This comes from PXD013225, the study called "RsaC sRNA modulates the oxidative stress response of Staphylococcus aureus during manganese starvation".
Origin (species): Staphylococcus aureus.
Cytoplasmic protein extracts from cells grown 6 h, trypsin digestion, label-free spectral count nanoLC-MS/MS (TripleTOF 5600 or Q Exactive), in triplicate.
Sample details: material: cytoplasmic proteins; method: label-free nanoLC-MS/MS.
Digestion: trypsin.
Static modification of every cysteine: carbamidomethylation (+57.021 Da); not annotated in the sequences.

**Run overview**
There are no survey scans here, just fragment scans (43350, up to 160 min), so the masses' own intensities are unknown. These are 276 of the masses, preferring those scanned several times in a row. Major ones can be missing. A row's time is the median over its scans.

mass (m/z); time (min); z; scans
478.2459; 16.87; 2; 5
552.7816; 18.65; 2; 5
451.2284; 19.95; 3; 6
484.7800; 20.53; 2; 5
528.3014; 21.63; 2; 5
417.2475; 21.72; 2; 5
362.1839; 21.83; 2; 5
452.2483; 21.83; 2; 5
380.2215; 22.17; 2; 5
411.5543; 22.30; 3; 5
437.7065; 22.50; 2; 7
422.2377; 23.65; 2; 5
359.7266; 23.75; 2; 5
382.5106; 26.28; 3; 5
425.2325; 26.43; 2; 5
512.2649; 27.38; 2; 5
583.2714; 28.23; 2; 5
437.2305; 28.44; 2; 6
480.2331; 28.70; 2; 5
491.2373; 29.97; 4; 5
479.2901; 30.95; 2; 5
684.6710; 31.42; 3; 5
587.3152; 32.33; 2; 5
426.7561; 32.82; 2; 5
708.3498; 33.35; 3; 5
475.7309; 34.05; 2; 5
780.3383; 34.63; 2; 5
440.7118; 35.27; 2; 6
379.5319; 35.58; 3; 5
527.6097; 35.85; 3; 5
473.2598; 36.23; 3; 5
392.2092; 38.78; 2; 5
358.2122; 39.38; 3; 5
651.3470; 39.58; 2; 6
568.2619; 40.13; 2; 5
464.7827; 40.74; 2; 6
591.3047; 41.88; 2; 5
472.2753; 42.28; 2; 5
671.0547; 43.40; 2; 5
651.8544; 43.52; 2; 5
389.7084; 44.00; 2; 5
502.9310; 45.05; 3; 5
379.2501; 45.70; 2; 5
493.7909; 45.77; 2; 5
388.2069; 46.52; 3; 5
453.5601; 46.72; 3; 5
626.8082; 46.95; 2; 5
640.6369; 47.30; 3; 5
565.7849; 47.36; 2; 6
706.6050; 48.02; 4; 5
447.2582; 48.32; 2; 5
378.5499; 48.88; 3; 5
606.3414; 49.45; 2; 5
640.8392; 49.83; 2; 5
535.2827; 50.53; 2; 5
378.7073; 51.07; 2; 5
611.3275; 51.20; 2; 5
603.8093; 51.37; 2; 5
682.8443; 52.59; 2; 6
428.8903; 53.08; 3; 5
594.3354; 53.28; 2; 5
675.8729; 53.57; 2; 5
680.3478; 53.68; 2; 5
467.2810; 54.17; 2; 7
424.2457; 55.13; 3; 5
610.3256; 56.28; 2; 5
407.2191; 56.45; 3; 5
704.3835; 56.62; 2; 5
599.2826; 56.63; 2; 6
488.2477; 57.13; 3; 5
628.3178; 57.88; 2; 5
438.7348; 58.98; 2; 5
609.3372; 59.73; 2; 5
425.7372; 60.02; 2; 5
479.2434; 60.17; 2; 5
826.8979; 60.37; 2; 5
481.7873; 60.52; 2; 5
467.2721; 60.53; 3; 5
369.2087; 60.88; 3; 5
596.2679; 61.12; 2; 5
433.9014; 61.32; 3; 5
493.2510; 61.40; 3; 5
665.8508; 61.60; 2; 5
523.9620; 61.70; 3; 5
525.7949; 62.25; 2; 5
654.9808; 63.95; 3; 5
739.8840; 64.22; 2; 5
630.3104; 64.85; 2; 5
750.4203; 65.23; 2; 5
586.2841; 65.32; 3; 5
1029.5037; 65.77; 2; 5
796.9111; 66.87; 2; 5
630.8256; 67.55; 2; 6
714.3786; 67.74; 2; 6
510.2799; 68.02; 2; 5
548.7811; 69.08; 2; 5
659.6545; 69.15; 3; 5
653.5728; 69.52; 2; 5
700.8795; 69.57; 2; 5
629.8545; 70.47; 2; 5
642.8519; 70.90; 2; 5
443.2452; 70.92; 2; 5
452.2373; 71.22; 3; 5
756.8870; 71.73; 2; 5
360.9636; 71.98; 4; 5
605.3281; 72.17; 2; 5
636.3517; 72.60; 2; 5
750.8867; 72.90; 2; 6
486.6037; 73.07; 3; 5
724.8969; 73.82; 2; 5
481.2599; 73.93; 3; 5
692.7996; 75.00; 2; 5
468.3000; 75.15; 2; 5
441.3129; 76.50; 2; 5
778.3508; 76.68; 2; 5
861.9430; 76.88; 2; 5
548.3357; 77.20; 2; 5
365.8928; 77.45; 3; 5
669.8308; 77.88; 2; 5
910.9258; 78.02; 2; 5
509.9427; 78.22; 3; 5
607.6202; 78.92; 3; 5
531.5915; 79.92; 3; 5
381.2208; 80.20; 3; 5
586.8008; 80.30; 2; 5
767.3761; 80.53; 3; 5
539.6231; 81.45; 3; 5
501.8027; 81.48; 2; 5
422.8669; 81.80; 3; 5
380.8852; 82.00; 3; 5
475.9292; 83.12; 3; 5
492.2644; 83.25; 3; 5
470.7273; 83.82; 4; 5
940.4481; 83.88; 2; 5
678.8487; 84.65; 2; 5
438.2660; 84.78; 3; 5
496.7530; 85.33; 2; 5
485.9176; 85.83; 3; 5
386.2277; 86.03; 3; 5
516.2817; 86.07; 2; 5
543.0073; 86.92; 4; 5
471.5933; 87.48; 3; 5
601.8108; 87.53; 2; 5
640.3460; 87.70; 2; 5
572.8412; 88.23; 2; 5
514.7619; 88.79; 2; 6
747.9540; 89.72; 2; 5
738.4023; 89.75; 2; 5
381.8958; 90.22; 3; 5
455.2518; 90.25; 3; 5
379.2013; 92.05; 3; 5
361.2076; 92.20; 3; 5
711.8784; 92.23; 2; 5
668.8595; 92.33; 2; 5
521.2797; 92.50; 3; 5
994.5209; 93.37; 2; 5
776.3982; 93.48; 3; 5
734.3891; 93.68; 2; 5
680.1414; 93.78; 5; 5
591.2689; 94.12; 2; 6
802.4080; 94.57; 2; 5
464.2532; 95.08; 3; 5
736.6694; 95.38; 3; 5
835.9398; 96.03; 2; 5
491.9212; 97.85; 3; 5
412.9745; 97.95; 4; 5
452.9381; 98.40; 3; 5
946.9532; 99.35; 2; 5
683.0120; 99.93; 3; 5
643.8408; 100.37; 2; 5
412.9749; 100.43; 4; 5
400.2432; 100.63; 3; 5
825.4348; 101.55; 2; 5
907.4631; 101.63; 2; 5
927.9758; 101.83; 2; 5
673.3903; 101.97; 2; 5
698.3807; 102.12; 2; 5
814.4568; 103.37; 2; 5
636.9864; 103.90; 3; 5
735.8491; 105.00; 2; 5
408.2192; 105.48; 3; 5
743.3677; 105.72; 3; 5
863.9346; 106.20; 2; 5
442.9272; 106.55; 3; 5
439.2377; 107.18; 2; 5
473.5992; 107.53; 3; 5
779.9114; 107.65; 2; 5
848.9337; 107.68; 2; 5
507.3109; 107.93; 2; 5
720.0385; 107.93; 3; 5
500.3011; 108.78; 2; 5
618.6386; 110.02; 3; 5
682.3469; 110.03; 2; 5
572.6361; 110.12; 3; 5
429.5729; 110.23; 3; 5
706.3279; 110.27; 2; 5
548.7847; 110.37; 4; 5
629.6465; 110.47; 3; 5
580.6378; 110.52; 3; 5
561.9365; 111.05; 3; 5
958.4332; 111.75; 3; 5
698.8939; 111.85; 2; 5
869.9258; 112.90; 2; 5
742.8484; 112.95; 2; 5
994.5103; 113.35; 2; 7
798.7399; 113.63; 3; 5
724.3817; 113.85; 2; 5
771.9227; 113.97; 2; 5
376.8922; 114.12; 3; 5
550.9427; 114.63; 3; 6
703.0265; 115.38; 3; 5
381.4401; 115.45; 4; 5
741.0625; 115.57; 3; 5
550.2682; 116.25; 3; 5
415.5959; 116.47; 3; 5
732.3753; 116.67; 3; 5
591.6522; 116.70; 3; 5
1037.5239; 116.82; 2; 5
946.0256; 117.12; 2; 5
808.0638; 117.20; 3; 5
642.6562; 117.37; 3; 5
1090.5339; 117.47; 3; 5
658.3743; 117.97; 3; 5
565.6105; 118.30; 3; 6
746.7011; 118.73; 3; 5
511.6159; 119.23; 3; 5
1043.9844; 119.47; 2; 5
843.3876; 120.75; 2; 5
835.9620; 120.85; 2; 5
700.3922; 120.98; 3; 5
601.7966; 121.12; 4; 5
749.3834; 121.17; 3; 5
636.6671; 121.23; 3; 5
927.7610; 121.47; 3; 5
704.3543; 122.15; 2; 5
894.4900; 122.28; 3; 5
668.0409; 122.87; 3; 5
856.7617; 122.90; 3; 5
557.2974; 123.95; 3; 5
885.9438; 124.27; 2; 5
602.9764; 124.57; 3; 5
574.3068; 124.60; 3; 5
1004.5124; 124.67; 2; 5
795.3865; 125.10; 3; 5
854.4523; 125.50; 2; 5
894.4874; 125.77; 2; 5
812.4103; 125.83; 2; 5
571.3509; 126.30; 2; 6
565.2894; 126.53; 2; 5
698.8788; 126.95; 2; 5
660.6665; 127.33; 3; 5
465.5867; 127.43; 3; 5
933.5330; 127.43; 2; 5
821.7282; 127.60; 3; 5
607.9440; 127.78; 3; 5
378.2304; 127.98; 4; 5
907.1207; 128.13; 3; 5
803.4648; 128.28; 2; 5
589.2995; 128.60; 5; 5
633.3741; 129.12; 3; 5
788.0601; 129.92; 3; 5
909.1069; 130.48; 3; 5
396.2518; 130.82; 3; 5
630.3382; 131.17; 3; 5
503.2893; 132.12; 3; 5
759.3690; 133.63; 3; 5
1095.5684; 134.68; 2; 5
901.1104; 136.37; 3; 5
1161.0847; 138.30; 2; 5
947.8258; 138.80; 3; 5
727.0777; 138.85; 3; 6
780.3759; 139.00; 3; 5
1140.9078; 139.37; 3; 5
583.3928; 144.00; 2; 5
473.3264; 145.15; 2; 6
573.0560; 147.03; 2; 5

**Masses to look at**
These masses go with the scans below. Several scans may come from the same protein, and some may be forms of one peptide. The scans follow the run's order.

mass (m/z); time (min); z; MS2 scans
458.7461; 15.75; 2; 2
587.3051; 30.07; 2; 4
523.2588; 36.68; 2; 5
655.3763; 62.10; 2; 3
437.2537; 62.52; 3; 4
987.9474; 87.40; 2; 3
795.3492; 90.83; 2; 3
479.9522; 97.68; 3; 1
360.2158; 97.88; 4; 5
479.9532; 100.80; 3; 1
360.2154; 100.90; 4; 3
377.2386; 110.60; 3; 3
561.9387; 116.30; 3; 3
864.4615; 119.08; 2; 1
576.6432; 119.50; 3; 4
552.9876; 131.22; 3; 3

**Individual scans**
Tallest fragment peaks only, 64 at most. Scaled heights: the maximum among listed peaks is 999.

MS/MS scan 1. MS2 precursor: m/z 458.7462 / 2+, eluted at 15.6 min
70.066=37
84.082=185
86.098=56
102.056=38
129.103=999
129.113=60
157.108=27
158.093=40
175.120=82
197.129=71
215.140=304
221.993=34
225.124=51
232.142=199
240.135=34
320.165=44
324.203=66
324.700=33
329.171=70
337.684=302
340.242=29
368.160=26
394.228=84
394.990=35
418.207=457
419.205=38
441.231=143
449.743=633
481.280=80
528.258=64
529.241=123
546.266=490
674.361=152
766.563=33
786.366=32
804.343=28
Best hit: ELKQGEGR (99%)
Source protein: Alanine dehydrogenase 1 (ald1, P63478)
Annotation:
449.74 → p-H2O++
546.27 → y5
418.21 → y4
215.14 → a2
337.68 → y6++
232.14 → y2
84.08 → imm. K-NH3
674.36 → y6
529.24 → y5-NH3
394.23 → y7++
175.12 → y1
481.28 → b4-H2O
329.17 → y6-NH3++
528.26 → y5-H2O
129.11 → imm. R
86.10 → imm. L/I
225.12 → b2-H2O
158.09 → y1-NH3
102.06 → a1
157.11 → y1-H2O

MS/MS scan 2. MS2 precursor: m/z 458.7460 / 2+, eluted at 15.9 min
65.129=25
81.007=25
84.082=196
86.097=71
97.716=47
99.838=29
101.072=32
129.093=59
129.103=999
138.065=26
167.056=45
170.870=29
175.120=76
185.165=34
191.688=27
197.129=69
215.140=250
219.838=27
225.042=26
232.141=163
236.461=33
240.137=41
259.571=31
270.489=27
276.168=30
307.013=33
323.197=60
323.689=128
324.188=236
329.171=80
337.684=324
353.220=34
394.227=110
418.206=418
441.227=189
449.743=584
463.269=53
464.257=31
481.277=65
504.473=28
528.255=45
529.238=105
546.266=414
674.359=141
The same precursor as scan 1 and at about the same time. Recurring here: scan 1's y1, y2, y4, y5, y6, y6++ and y7++.
Best hit: ELKQGEGR (99%)
Source protein: Alanine dehydrogenase 1 (ald1, P63478)
Annotation:
449.74 → p-H2O++
418.21 → y4
546.27 → y5
337.68 → y6++
215.14 → a2
84.08 → imm. K-NH3
232.14 → y2
674.36 → y6
394.23 → y7++
529.24 → y5-NH3
329.17 → y6-NH3++
175.12 → y1
86.10 → imm. L/I
481.28 → b4-H2O
528.26 → y5-H2O
353.22 → b3-H2O
101.07 → imm. Q

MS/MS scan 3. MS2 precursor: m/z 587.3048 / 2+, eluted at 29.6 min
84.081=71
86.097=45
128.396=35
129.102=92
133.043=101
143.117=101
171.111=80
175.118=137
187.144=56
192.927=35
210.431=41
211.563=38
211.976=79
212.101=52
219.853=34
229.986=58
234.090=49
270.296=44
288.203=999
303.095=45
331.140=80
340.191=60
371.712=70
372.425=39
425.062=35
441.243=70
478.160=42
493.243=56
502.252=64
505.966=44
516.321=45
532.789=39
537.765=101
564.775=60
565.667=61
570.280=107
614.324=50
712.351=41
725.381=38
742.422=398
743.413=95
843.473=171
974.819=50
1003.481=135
Best hit: VACTPENVRK (99%)
Source protein: Alanine dehydrogenase 1 (ald1, P63478)
Annotation:
742.42 → y6
843.47 → y7
1003.48 → y8
143.12 → a2
133.04 → imm. C(cam)
537.77 → y9++
129.10 → y1-H2O
331.14 → b3
171.11 → b2
84.08 → imm. K-NH3
371.71 → y6++
502.25 → y8++
493.24 → y8-H2O++
516.32 → y4
725.38 → y6-NH3

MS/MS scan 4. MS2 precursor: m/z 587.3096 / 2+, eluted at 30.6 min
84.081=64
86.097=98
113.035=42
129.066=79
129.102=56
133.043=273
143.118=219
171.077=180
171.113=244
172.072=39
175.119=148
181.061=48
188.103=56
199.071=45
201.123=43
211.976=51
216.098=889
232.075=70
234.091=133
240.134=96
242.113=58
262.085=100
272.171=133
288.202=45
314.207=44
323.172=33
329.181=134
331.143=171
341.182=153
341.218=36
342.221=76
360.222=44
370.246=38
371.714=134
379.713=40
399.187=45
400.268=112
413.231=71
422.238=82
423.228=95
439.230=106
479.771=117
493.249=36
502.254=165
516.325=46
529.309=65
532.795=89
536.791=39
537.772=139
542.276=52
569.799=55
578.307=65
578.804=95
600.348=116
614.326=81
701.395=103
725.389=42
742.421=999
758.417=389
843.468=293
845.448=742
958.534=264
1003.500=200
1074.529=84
Best hit: TNLSGTAEKPR (90%)
Source protein: Large ribosomal subunit protein uL18 (rplR, Q99S37)
Annotation:
216.10 → b2
845.45 → y8
758.42 → y7
958.53 → y9
175.12 → y1
329.18 → b3
272.17 → y2
479.77 → y9++
600.35 → y5
400.27 → y3
701.40 → y6
86.10 → imm. L/I
578.80 → p-NH3++
423.23 → y8++
578.31 → p-H2O++
529.31 → y4
84.08 → imm. K-NH3
188.10 → a2
199.07 → b2-NH3
399.19 → b4-NH3
201.12 → int LS
379.71 → y7++
536.79 → y10++
Probable co-eluting peptide: VACTPENVRK (2+), giving b2 171.11, b3 331.14, y4 516.33, y6 742.42, y7 843.47, y8 1003.50

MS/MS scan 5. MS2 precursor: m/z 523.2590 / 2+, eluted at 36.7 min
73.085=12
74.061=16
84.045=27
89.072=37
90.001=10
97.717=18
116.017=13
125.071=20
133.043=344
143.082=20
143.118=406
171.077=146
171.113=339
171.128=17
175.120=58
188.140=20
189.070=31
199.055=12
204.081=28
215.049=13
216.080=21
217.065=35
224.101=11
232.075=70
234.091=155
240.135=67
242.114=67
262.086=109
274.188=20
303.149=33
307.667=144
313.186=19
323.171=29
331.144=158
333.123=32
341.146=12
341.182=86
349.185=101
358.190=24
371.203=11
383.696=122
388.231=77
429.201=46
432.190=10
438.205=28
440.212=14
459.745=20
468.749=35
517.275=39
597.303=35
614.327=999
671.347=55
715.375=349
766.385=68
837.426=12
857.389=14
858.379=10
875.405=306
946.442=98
Against scan 3, this peptide measures about 128.09 Da lighter. Recurring here: scan 3's b2 and b3. Moved by the same mass, divided by the ion's charge: that scan's y4 to 388.23 (y3 here), y6 to 614.33 (y5 here), y6++ to 307.67 (y5++ here), y7 to 715.38 (y6 here), y8 to 875.41 (y7 here).
Best hit: VACTPENVR (99%)
Source protein: Alanine dehydrogenase 1 (ald1, P63478)
Annotation:
614.33 → y5
143.12 → a2
715.38 → y6
133.04 → imm. C(cam)
171.11 → b2
875.41 → y7
331.14 → b3
234.09 → int CT-CO
307.67 → y5++
262.09 → int CT
349.19 → y6-H2O++
946.44 → y8
388.23 → y3
232.08 → int AC
175.12 → y1
429.20 → y7-H2O++
517.28 → y4
597.30 → y5-NH3
303.15 → a3
333.12 → int ACT
438.21 → y7++
204.08 → int AC-CO
84.05 → imm. E-H2O
358.19 → y6++
274.19 → y2
74.06 → imm. T
857.39 → y7-H2O
440.21 → int PENV
341.15 → int PEN
371.20 → y3-NH3
858.38 → y7-NH3
432.19 → b4

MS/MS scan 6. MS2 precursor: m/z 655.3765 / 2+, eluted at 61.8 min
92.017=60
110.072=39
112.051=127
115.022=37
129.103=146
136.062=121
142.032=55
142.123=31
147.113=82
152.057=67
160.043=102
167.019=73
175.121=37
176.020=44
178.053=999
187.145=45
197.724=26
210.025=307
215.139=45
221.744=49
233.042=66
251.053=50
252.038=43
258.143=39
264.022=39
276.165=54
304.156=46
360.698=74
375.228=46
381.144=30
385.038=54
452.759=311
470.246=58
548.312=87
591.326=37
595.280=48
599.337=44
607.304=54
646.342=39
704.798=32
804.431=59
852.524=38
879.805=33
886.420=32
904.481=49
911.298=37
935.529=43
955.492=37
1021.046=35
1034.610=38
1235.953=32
Best hit: LTDAGHKVIVEK (90%)
Source protein: Alanine dehydrogenase 1 (ald1, P63478)
Annotation:
129.10 → y1-H2O
548.31 → y10++
147.11 → y1
804.43 → b8-H2O
595.28 → b6
375.23 → y3
187.15 → a2
215.14 → b2
935.53 → b9
258.14 → y2-H2O
110.07 → imm. H
852.52 → y7
1034.61 → b10

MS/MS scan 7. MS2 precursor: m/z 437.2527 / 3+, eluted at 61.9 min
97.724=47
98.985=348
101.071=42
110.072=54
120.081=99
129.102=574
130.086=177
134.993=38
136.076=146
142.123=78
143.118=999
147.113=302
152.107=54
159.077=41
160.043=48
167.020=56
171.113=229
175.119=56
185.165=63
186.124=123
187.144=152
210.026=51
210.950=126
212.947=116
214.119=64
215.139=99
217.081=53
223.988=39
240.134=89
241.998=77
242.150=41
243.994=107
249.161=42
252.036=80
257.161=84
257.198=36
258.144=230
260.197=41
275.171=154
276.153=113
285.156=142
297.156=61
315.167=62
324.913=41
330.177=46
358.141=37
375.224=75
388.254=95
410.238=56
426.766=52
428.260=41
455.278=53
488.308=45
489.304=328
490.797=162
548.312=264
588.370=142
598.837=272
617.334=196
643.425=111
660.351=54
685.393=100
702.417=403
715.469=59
The same neutral mass as scan 6, at another charge and at about the same time. Shared peaks include scan 6's b2, y1, y3 and y10++.
Best hit: LTDAGHKVIVEK (99%)
Source protein: Alanine dehydrogenase 1 (ald1, P63478)
Annotation:
129.10 → y1-H2O
147.11 → y1
598.84 → y11++
548.31 → y10++
258.14 → y2-H2O
130.09 → y1-NH3
490.80 → y9++
187.14 → a2
276.15 → y2
215.14 → b2
375.22 → y3
715.47 → y6
110.07 → imm. H
455.28 → y8++
426.77 → y7++
488.31 → y4
Probable co-eluting peptide: GLNVTIQK (2+), giving b2 171.11, y2 275.17, b3 285.16, y3 388.25, y4 489.30, y5 588.37, y6 702.42

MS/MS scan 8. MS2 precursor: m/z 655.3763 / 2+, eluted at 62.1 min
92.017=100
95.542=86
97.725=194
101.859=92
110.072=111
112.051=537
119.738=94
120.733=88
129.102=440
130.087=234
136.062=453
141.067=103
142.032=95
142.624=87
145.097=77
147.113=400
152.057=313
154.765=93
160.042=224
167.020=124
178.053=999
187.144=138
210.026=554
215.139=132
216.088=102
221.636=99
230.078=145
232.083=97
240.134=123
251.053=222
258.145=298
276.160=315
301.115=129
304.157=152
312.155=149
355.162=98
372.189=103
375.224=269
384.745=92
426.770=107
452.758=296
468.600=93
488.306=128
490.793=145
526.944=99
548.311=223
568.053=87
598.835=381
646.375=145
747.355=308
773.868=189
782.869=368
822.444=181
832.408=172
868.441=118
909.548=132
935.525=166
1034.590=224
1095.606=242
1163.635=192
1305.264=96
The same precursor as scan 6 and at about the same time. Shared peaks include that scan's b2, b9, b10, y1, y3 and y10++.
Best hit: LTDAGHKVIVEK (99%)
Source protein: Alanine dehydrogenase 1 (ald1, P63478)
Annotation:
129.10 → y1-H2O
147.11 → y1
598.84 → y11++
276.16 → y2
258.15 → y2-H2O
375.22 → y3
1095.61 → y10
130.09 → y1-NH3
1034.59 → b10
548.31 → y10++
1163.64 → b11
822.44 → b8
935.53 → b9
312.16 → b3-H2O
646.38 → p-H2O++
490.79 → y9++
187.14 → a2
909.55 → y8
215.14 → b2
488.31 → y4
110.07 → imm. H
426.77 → y7++

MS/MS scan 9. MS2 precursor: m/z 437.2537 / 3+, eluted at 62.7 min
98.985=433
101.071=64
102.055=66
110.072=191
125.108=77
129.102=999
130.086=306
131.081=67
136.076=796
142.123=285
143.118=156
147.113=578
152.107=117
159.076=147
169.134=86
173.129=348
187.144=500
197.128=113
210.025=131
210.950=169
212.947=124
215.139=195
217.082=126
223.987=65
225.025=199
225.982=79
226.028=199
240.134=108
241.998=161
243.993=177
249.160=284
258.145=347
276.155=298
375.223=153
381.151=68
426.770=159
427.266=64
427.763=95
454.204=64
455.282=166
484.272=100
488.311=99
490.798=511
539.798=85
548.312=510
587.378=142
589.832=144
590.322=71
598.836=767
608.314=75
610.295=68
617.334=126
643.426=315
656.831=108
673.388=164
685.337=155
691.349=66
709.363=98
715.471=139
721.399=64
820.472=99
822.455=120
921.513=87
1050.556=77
Same neutral mass as scan 6, at another charge. Recurring here: scan 6's b2, y1, y3 and y10++.
Best hit: LTDAGHKVIVEK (99%)
Source protein: Alanine dehydrogenase 1 (ald1, P63478)
Annotation:
129.10 → y1-H2O
598.84 → y11++
147.11 → y1
490.80 → y9++
548.31 → y10++
187.14 → a2
258.15 → y2-H2O
130.09 → y1-NH3
276.16 → y2
215.14 → b2
110.07 → imm. H
455.28 → y8++
426.77 → y7++
375.22 → y3
589.83 → y11-H2O++
587.38 → y5
715.47 → y6
217.08 → int TD
822.46 → b8
197.13 → b2-H2O
488.31 → y4
539.80 → y10-NH3++
590.32 → y11-NH3++
381.15 → int DAGH
102.06 → imm. E

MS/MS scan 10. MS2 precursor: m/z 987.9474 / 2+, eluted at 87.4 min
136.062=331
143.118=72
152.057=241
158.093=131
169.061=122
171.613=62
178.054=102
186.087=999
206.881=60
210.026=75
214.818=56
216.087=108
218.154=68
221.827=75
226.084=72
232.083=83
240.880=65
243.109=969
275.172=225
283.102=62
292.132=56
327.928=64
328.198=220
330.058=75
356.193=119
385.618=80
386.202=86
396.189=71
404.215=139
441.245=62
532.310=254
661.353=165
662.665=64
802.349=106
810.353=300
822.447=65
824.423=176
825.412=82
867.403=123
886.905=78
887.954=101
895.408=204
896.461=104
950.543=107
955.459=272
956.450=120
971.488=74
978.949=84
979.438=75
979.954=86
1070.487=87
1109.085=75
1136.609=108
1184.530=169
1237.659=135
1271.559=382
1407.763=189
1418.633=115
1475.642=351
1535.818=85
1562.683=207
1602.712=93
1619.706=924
Best hit: NAGIGSGFSNDMYEKEGAK (99%)
Source protein: Alanine dehydrogenase 1 (ald1, P63478)
Annotation:
186.09 → b2
243.11 → b3
1619.71 → y15
1271.56 → y11
1475.64 → y13
810.35 → y15++
955.46 → y8
532.31 → y5
275.17 → y3
328.20 → a4
1562.68 → y14
895.41 → y17++
824.42 → y7
1184.53 → y10
661.35 → y6
404.22 → y4
158.09 → a2
169.06 → b2-NH3
356.19 → b4
1418.63 → y12
1070.49 → y9
386.20 → y4-H2O
978.95 → p-H2O++
979.44 → p-NH3++
226.08 → b3-NH3
396.19 → b5-NH3
218.15 → y2
292.13 → int SGF

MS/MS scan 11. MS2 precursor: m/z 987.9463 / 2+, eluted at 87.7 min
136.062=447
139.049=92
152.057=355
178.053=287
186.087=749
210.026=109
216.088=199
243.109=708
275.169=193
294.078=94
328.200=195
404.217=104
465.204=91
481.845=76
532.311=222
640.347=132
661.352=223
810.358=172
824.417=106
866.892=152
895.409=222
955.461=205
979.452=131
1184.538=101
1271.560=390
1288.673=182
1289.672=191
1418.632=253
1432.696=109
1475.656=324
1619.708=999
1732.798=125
Same precursor as scan 10 and at about the same time. Shared peaks include scan 10's y8, y10, y11, y12, y13, y15, y15++ and y17++.
Best hit: NAGIGSGFSNDMYEKEGAK (99%)
Source protein: Alanine dehydrogenase 1 (ald1, P63478)
Annotation:
1619.71 → y15
186.09 → b2
243.11 → b3
1271.56 → y11
1475.66 → y13
1418.63 → y12
661.35 → y6
895.41 → y17++
532.31 → y5
955.46 → y8
275.17 → y3
810.36 → y15++
866.89 → y16++
979.45 → p-NH3++
1732.80 → y16
824.42 → y7
404.22 → y4
1184.54 → y10

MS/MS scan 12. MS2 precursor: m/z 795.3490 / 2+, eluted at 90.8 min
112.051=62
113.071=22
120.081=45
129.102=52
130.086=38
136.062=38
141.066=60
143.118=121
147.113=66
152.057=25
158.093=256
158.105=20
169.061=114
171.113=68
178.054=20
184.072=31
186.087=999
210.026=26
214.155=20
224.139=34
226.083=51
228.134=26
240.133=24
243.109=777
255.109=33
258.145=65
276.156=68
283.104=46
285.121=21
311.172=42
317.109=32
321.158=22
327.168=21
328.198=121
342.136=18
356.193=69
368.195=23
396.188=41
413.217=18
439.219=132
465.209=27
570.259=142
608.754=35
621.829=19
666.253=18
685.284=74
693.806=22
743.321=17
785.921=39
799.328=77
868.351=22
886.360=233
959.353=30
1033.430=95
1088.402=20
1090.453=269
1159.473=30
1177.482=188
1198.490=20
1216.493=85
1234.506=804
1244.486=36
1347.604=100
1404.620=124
Against scan 11, the neutral mass is about 385.19 Da lighter. The peaks in common include that scan's b2 and b3. Shifted by that mass: that scan's y5 to 147.11 (y1 here), y6 to 276.16 (y2 here), y7 to 439.22 (y3 here), y8 to 570.26 (y4 here), y10 to 799.33 (y6 here).
Best hit: NAGIGSGFSNDMYEK (99%)
Source protein: Alanine dehydrogenase 1 (ald1, P63478)
Annotation:
186.09 → b2
1234.51 → y11
243.11 → b3
1090.45 → y9
158.09 → a2
886.36 → y7
1177.48 → y10
570.26 → y4
439.22 → y3
1404.62 → y13
143.12 → int GI-CO
328.20 → a4
169.06 → b2-NH3
1033.43 → y8
1216.49 → y11-H2O
799.33 → y6
685.28 → y5
356.19 → b4
171.11 → int GI
276.16 → y2
147.11 → y1
258.15 → y2-H2O
129.10 → y1-H2O
226.08 → b3-NH3
120.08 → imm. F
396.19 → b5-NH3
130.09 → y1-NH3
608.75 → y11-H2O++
317.11 → int SND
1159.47 → y10-H2O
228.13 → int GIG
868.35 → y7-H2O
693.81 → y13-H2O++
413.22 → b5

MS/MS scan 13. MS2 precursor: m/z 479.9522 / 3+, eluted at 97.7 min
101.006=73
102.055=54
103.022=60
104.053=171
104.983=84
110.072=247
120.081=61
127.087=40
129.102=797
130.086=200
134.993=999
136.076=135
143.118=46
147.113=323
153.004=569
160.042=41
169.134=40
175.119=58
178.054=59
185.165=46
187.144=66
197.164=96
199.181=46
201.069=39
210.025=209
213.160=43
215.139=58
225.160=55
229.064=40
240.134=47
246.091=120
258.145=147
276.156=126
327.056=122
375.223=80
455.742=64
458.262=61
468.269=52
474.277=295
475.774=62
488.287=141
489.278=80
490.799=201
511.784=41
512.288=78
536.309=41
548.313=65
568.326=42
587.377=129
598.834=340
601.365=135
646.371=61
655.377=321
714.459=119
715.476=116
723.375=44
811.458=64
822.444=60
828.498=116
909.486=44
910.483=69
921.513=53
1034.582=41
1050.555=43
Relative to scan 9, the neutral mass is about 128.10 Da heavier. The peaks in common include that scan's y1, y2, y3, y5, y6, y9++, y10++ and y11++.
Best hit: KLTDAGHKVIVEK (99%)
Source protein: Alanine dehydrogenase 1 (ald1, P63478)
Annotation:
129.10 → y1-H2O
598.83 → y11++
147.11 → y1
655.38 → y12++
474.28 → p-NH3+++
110.07 → imm. H
490.80 → y9++
130.09 → y1-NH3
258.15 → y2-H2O
587.38 → y5
276.16 → y2
715.48 → y6
375.22 → y3
548.31 → y10++
475.77 → b9++
458.26 → b4
646.37 → b12++
225.16 → b2-NH3
102.06 → imm. E
723.38 → b7

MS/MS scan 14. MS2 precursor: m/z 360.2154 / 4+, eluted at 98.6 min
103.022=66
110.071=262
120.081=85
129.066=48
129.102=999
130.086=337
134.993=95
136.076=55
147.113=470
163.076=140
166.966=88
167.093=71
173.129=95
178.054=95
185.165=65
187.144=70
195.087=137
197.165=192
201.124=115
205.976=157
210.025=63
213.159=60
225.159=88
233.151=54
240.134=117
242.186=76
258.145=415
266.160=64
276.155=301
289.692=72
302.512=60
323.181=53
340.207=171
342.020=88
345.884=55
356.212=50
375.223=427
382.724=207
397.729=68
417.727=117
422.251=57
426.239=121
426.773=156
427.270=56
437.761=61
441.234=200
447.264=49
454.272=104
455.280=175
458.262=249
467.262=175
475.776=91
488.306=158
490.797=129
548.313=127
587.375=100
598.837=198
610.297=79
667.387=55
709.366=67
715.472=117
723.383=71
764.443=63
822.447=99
Same neutral mass as scan 13, at another charge. Recurring here: scan 13's y1, y2, y3, y5, y6, y9++, y10++ and y11++.
Best hit: KLTDAGHKVIVEK (99%)
Source protein: Alanine dehydrogenase 1 (ald1, P63478)
Annotation:
129.10 → y1-H2O
147.11 → y1
375.22 → y3
258.15 → y2-H2O
130.09 → y1-NH3
276.16 → y2
110.07 → imm. H
458.26 → b4
441.23 → b4-NH3
598.84 → y11++
467.26 → b9-NH3++
455.28 → y8++
488.31 → y4
426.77 → y7++
195.09 → int GH
490.80 → y9++
548.31 → y10++
426.24 → b8++
715.47 → y6
417.73 → b8-NH3++
587.38 → y5
475.78 → b9++
225.16 → b2-NH3
242.19 → b2
723.38 → b7
167.09 → int GH-CO
185.17 → int VI-CO
266.16 → int HK
213.16 → int VI
422.25 → int GHKV
323.18 → int GHK
129.07 → int AG

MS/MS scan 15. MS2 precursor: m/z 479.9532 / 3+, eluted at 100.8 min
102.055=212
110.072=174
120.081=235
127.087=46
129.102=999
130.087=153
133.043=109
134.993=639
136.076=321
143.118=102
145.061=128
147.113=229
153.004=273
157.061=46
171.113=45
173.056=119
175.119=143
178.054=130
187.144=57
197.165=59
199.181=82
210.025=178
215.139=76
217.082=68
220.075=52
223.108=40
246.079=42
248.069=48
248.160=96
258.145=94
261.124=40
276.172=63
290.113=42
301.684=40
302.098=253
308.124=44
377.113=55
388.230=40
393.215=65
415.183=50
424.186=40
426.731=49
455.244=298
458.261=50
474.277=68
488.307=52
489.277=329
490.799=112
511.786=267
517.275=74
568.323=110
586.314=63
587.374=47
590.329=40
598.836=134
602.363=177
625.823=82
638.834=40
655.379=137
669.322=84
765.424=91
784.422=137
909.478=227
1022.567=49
Same precursor as scan 13, but 3 min later. Shared peaks include scan 13's b4, y1, y5, y9++, y11++ and y12++.
Best hit: KLTDAGHKVIVEK (99%)
Source protein: Alanine dehydrogenase 1 (ald1, P63478)
Annotation:
129.10 → y1-H2O
147.11 → y1
102.06 → imm. E
110.07 → imm. H
130.09 → y1-NH3
655.38 → y12++
598.84 → y11++
490.80 → y9++
258.15 → y2-H2O
474.28 → p-NH3+++
586.31 → b6
488.31 → y4
458.26 → b4
587.37 → y5
590.33 → y11-NH3++

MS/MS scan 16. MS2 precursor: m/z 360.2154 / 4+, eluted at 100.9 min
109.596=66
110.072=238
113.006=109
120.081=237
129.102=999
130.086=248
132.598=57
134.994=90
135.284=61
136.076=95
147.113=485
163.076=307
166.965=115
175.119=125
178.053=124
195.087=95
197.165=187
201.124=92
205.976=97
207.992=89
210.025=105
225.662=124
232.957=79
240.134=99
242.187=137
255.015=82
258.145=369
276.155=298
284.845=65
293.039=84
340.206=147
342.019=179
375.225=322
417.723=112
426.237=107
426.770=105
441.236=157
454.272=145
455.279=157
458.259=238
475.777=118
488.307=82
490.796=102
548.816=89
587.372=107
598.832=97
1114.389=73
Same precursor as scan 14, but 2 min later. The peaks in common include that scan's y2, y3, y4, y5, y7++, y8++, y9++ and y11++.
Best hit: KLTDAGHKVIVEK (99%)
Source protein: Alanine dehydrogenase 1 (ald1, P63478)
Annotation:
129.10 → y1-H2O
147.11 → y1
258.15 → y2-H2O
375.23 → y3
276.16 → y2
130.09 → y1-NH3
458.26 → b4
110.07 → imm. H
441.24 → b4-NH3
455.28 → y8++
242.19 → b2
475.78 → b9++
417.72 → b8-NH3++
426.24 → b8++
587.37 → y5
426.77 → y7++
490.80 → y9++
598.83 → y11++
195.09 → int GH
488.31 → y4
284.85 → y7+++

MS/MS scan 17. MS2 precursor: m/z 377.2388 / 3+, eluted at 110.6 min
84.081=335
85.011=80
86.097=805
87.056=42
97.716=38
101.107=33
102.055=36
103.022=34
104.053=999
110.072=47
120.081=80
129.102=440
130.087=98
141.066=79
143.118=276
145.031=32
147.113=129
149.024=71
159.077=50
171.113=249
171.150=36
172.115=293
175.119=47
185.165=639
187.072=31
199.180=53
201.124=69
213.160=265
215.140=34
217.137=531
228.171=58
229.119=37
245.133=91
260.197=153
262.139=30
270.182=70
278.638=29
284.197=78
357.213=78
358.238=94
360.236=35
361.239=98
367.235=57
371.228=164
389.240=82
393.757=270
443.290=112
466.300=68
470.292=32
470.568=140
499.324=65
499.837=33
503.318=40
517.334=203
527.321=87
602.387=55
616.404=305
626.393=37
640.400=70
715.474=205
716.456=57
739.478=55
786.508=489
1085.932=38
Best hit: MLVAVVKELK (99%)
Source protein: Alanine dehydrogenase 1 (ald1, P63478)
Annotation:
104.05 → imm. M
86.10 → imm. L/I
185.17 → int LV-CO
217.14 → a2
786.51 → y7
129.10 → y1-H2O
84.08 → imm. K-NH3
616.40 → y5
143.12 → int VA-CO
393.76 → y7++
213.16 → int LV
171.11 → int VA
715.47 → y6
517.33 → y4
371.23 → y3-H2O
260.20 → y2
147.11 → y1
443.29 → y8++
130.09 → y1-NH3
358.24 → y6++
245.13 → b2
389.24 → y3
284.20 → int LVA
357.21 → int VKE
270.18 → int VAV
499.32 → y4-H2O
228.17 → int VK
102.06 → imm. E
101.11 → imm. K
499.84 → y9++

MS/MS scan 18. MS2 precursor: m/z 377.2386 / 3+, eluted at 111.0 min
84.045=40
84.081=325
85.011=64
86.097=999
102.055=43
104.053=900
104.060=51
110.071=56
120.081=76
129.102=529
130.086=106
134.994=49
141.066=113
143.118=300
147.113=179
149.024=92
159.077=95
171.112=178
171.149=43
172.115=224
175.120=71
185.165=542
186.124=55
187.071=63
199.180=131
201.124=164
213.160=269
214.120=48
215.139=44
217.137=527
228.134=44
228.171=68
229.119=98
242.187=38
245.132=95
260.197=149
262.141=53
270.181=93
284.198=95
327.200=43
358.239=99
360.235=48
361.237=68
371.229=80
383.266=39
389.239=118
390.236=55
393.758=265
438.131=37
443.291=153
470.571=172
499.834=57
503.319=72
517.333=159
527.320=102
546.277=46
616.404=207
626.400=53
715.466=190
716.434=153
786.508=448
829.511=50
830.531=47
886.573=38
The same precursor as scan 17 and at about the same time. The peaks in common include scan 17's y4, y5, y6, y6++, y7, y7++, y8++ and y9++.
Best hit: MLVAVVKELK (99%)
Source protein: Alanine dehydrogenase 1 (ald1, P63478)
Annotation:
86.10 → imm. L/I
104.05 → imm. M
185.17 → int LV-CO
129.10 → y1-H2O
217.14 → a2
786.51 → y7
84.08 → imm. K-NH3
143.12 → int VA-CO
213.16 → int LV
393.76 → y7++
616.40 → y5
715.47 → y6
147.11 → y1
171.11 → int VA
517.33 → y4
443.29 → y8++
260.20 → y2
389.24 → y3
130.09 → y1-NH3
358.24 → y6++
284.20 → int LVA
245.13 → b2
270.18 → int VAV
371.23 → y3-H2O
228.17 → int VK
499.83 → y9++
102.06 → imm. E
84.05 → imm. E-H2O
383.27 → int LVAV
242.19 → y2-H2O
Probable co-eluting peptide: ADLLNVLKDK (3+), giving b2 187.07, y2 262.14, y3 390.24, y4 503.32, y6 716.43, y7 829.51

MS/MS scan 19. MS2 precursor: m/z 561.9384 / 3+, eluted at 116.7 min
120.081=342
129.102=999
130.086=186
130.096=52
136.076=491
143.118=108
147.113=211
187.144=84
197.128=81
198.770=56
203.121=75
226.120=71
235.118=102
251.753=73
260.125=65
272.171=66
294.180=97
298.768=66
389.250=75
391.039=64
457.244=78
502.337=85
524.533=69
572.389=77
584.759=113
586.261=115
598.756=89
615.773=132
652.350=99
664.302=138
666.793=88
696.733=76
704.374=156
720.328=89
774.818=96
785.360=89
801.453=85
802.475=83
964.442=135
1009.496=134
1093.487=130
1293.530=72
Best hit: VKEPHESEYQYFK (99%)
Source protein: Alanine dehydrogenase 1 (ald1, P63478)
Annotation:
129.10 → y1-H2O
136.08 → imm. Y
120.08 → imm. F
147.11 → y1
130.09 → y1-NH3
664.30 → y10++
964.44 → y7
615.77 → y9++
1093.49 → y8
294.18 → y2
457.24 → y3

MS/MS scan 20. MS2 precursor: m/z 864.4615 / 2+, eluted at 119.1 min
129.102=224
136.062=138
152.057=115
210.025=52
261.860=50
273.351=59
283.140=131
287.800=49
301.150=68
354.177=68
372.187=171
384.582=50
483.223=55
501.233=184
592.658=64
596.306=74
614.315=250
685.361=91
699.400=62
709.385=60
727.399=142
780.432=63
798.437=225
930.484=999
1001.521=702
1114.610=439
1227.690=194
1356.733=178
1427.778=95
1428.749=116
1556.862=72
Best hit: N(+0.98)GKAELLAPMSAIAGQR (90%)
Source protein: Alanine dehydrogenase 1 (ald1, P63478)
Annotation:
930.48 → y9
1001.52 → y10
1114.61 → y11
614.32 → b6
798.44 → b8
1227.69 → y12
501.23 → b5
1356.73 → y13
372.19 → b4
727.40 → b7
283.14 → b3-H2O
1427.78 → y14
685.36 → y7-NH3
596.31 → b6-H2O
354.18 → b4-H2O
301.15 → b3
780.43 → b8-H2O
699.40 → a7
709.39 → b7-H2O
483.22 → b5-H2O

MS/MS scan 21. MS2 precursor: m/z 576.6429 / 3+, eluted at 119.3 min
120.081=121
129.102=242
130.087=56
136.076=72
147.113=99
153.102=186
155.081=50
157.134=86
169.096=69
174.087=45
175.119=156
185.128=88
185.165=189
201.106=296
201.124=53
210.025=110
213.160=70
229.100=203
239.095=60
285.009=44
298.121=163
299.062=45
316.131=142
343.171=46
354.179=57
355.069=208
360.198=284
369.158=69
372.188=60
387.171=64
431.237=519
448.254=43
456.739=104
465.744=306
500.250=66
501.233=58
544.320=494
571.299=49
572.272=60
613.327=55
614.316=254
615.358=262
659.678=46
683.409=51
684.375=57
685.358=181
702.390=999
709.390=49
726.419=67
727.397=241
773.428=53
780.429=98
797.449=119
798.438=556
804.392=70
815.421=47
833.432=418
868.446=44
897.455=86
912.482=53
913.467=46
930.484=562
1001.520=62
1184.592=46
Same neutral mass as scan 20, in a different charge state and at about the same time. Shared peaks include that scan's b4, b5, b6, b7, b8, y9 and y10.
Best hit: N(+0.98)GKAELLAPMSAIAGQR (98%)
Source protein: Alanine dehydrogenase 1 (ald1, P63478)
Annotation:
702.39 → y7
930.48 → y9
798.44 → b8
431.24 → y4
544.32 → y5
833.43 → y8
465.74 → y9++
201.11 → int PM-CO
360.20 → y3
615.36 → y6
614.32 → b6
727.40 → b7
229.10 → int PM
685.36 → y7-NH3
298.12 → int PMS-H2O
175.12 → y1
316.13 → int PMS
456.74 → y9-H2O++
780.43 → b8-H2O
185.13 → int LA
157.13 → int LA-CO
169.10 → int AP
500.25 → int PMSAI
387.17 → int APMS
1001.52 → y10
372.19 → b4
501.23 → b5
684.38 → y7-H2O
354.18 → b4-H2O
912.48 → y9-H2O
709.39 → b7-H2O
815.42 → y8-H2O
1184.59 → b12
343.17 → y3-NH3
448.25 → b9++

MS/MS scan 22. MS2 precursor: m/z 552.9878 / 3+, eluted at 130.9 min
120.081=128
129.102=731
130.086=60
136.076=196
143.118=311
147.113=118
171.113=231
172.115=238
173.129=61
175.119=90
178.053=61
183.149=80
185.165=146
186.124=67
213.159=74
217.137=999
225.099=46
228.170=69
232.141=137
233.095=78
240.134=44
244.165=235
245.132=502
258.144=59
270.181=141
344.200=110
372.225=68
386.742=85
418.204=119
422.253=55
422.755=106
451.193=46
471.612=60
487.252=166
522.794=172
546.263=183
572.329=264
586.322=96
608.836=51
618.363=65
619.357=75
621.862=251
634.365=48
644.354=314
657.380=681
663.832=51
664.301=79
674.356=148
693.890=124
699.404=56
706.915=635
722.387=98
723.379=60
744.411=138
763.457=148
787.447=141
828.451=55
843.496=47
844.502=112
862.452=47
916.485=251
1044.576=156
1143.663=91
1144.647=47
Relative to scan 17, this peptide measures about 527.25 Da heavier. The peaks in common include that scan's b2. Shifted by that mass, divided by the ion's charge: scan 17's y1 to 674.36 (y6 here), y2 to 787.45 (y7 here), y3 to 916.49 (y8 here), y4 to 1044.58 (y9 here), y6++ to 621.86 (y11++ here).
Best hit: MLVAVVKELKQGEGR (99%)
Source protein: Alanine dehydrogenase 1 (ald1, P63478)
Annotation:
217.14 → a2
657.38 → y12++
706.92 → y13++
245.13 → b2
143.12 → int VA-CO
572.33 → y10++
621.86 → y11++
916.49 → y8
171.11 → int VA
546.26 → y5
522.79 → y9++
1044.58 → y9
674.36 → y6
763.46 → y14++
185.17 → int LV-CO
270.18 → int VAV
787.45 → y7
232.14 → y2
418.20 → y4
344.20 → b3
175.12 → y1
213.16 → int LV
228.17 → int VK
471.61 → y13+++
258.14 → int KE
240.13 → int KE-H2O

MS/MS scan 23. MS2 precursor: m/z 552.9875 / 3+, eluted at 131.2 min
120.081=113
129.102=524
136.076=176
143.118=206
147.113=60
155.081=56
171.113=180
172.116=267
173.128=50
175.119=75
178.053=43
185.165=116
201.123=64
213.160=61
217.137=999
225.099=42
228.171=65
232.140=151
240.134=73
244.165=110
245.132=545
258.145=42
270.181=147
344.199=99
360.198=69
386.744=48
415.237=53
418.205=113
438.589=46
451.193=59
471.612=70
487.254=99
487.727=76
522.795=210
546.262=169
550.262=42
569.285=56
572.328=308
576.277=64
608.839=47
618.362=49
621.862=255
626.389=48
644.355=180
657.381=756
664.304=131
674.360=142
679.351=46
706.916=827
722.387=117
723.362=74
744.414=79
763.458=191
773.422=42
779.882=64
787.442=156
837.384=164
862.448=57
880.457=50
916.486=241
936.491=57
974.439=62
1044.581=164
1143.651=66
The same precursor as scan 22 and at about the same time. Shared peaks include that scan's y9, y9++, y10++, y11++, y12++, y13++, y13+++ and y14++.
Best hit: MLVAVVKELKQGEGR (99%)
Source protein: Alanine dehydrogenase 1 (ald1, P63478)
Annotation:
217.14 → a2
706.92 → y13++
657.38 → y12++
245.13 → b2
572.33 → y10++
621.86 → y11++
916.49 → y8
522.80 → y9++
143.12 → int VA-CO
763.46 → y14++
171.11 → int VA
546.26 → y5
1044.58 → y9
787.44 → y7
232.14 → y2
270.18 → int VAV
674.36 → y6
185.17 → int LV-CO
418.21 → y4
344.20 → b3
175.12 → y1
240.13 → int KE-H2O
471.61 → y13+++
1143.65 → y10
228.17 → int VK
213.16 → int LV
415.24 → b4
438.59 → y12+++
258.15 → int KE

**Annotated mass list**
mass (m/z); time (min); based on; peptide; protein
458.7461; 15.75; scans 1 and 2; ELKQGEGR; ald1
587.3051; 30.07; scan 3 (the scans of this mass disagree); VACTPENVRK; ald1
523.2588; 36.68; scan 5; VACTPENVR; ald1
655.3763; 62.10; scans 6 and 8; LTDAGHKVIVEK; ald1
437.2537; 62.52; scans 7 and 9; LTDAGHKVIVEK; ald1
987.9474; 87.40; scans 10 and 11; NAGIGSGFSNDMYEKEGAK; ald1
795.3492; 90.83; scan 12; NAGIGSGFSNDMYEK; ald1
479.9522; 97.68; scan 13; KLTDAGHKVIVEK; ald1
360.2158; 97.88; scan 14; KLTDAGHKVIVEK; ald1
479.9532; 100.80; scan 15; KLTDAGHKVIVEK; ald1
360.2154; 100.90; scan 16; KLTDAGHKVIVEK; ald1
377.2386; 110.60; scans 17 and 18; MLVAVVKELK; ald1
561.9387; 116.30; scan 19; VKEPHESEYQYFK; ald1
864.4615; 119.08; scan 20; N(+0.98)GKAELLAPMSAIAGQR; ald1
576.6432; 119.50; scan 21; N(+0.98)GKAELLAPMSAIAGQR; ald1
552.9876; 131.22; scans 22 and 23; MLVAVVKELKQGEGR; ald1

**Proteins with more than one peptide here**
- Scans 1, 2, 3, 5, 6, 7, 8, 9, 10, 11, 12, 13, 14, 15, 16, 17, 18, 19, 20, 21, 22 and 23: 11 peptides of Alanine dehydrogenase 1 (ald1, P63478). These scans cover residues 1-56, 72-84 and 121-137 of its 372 residues.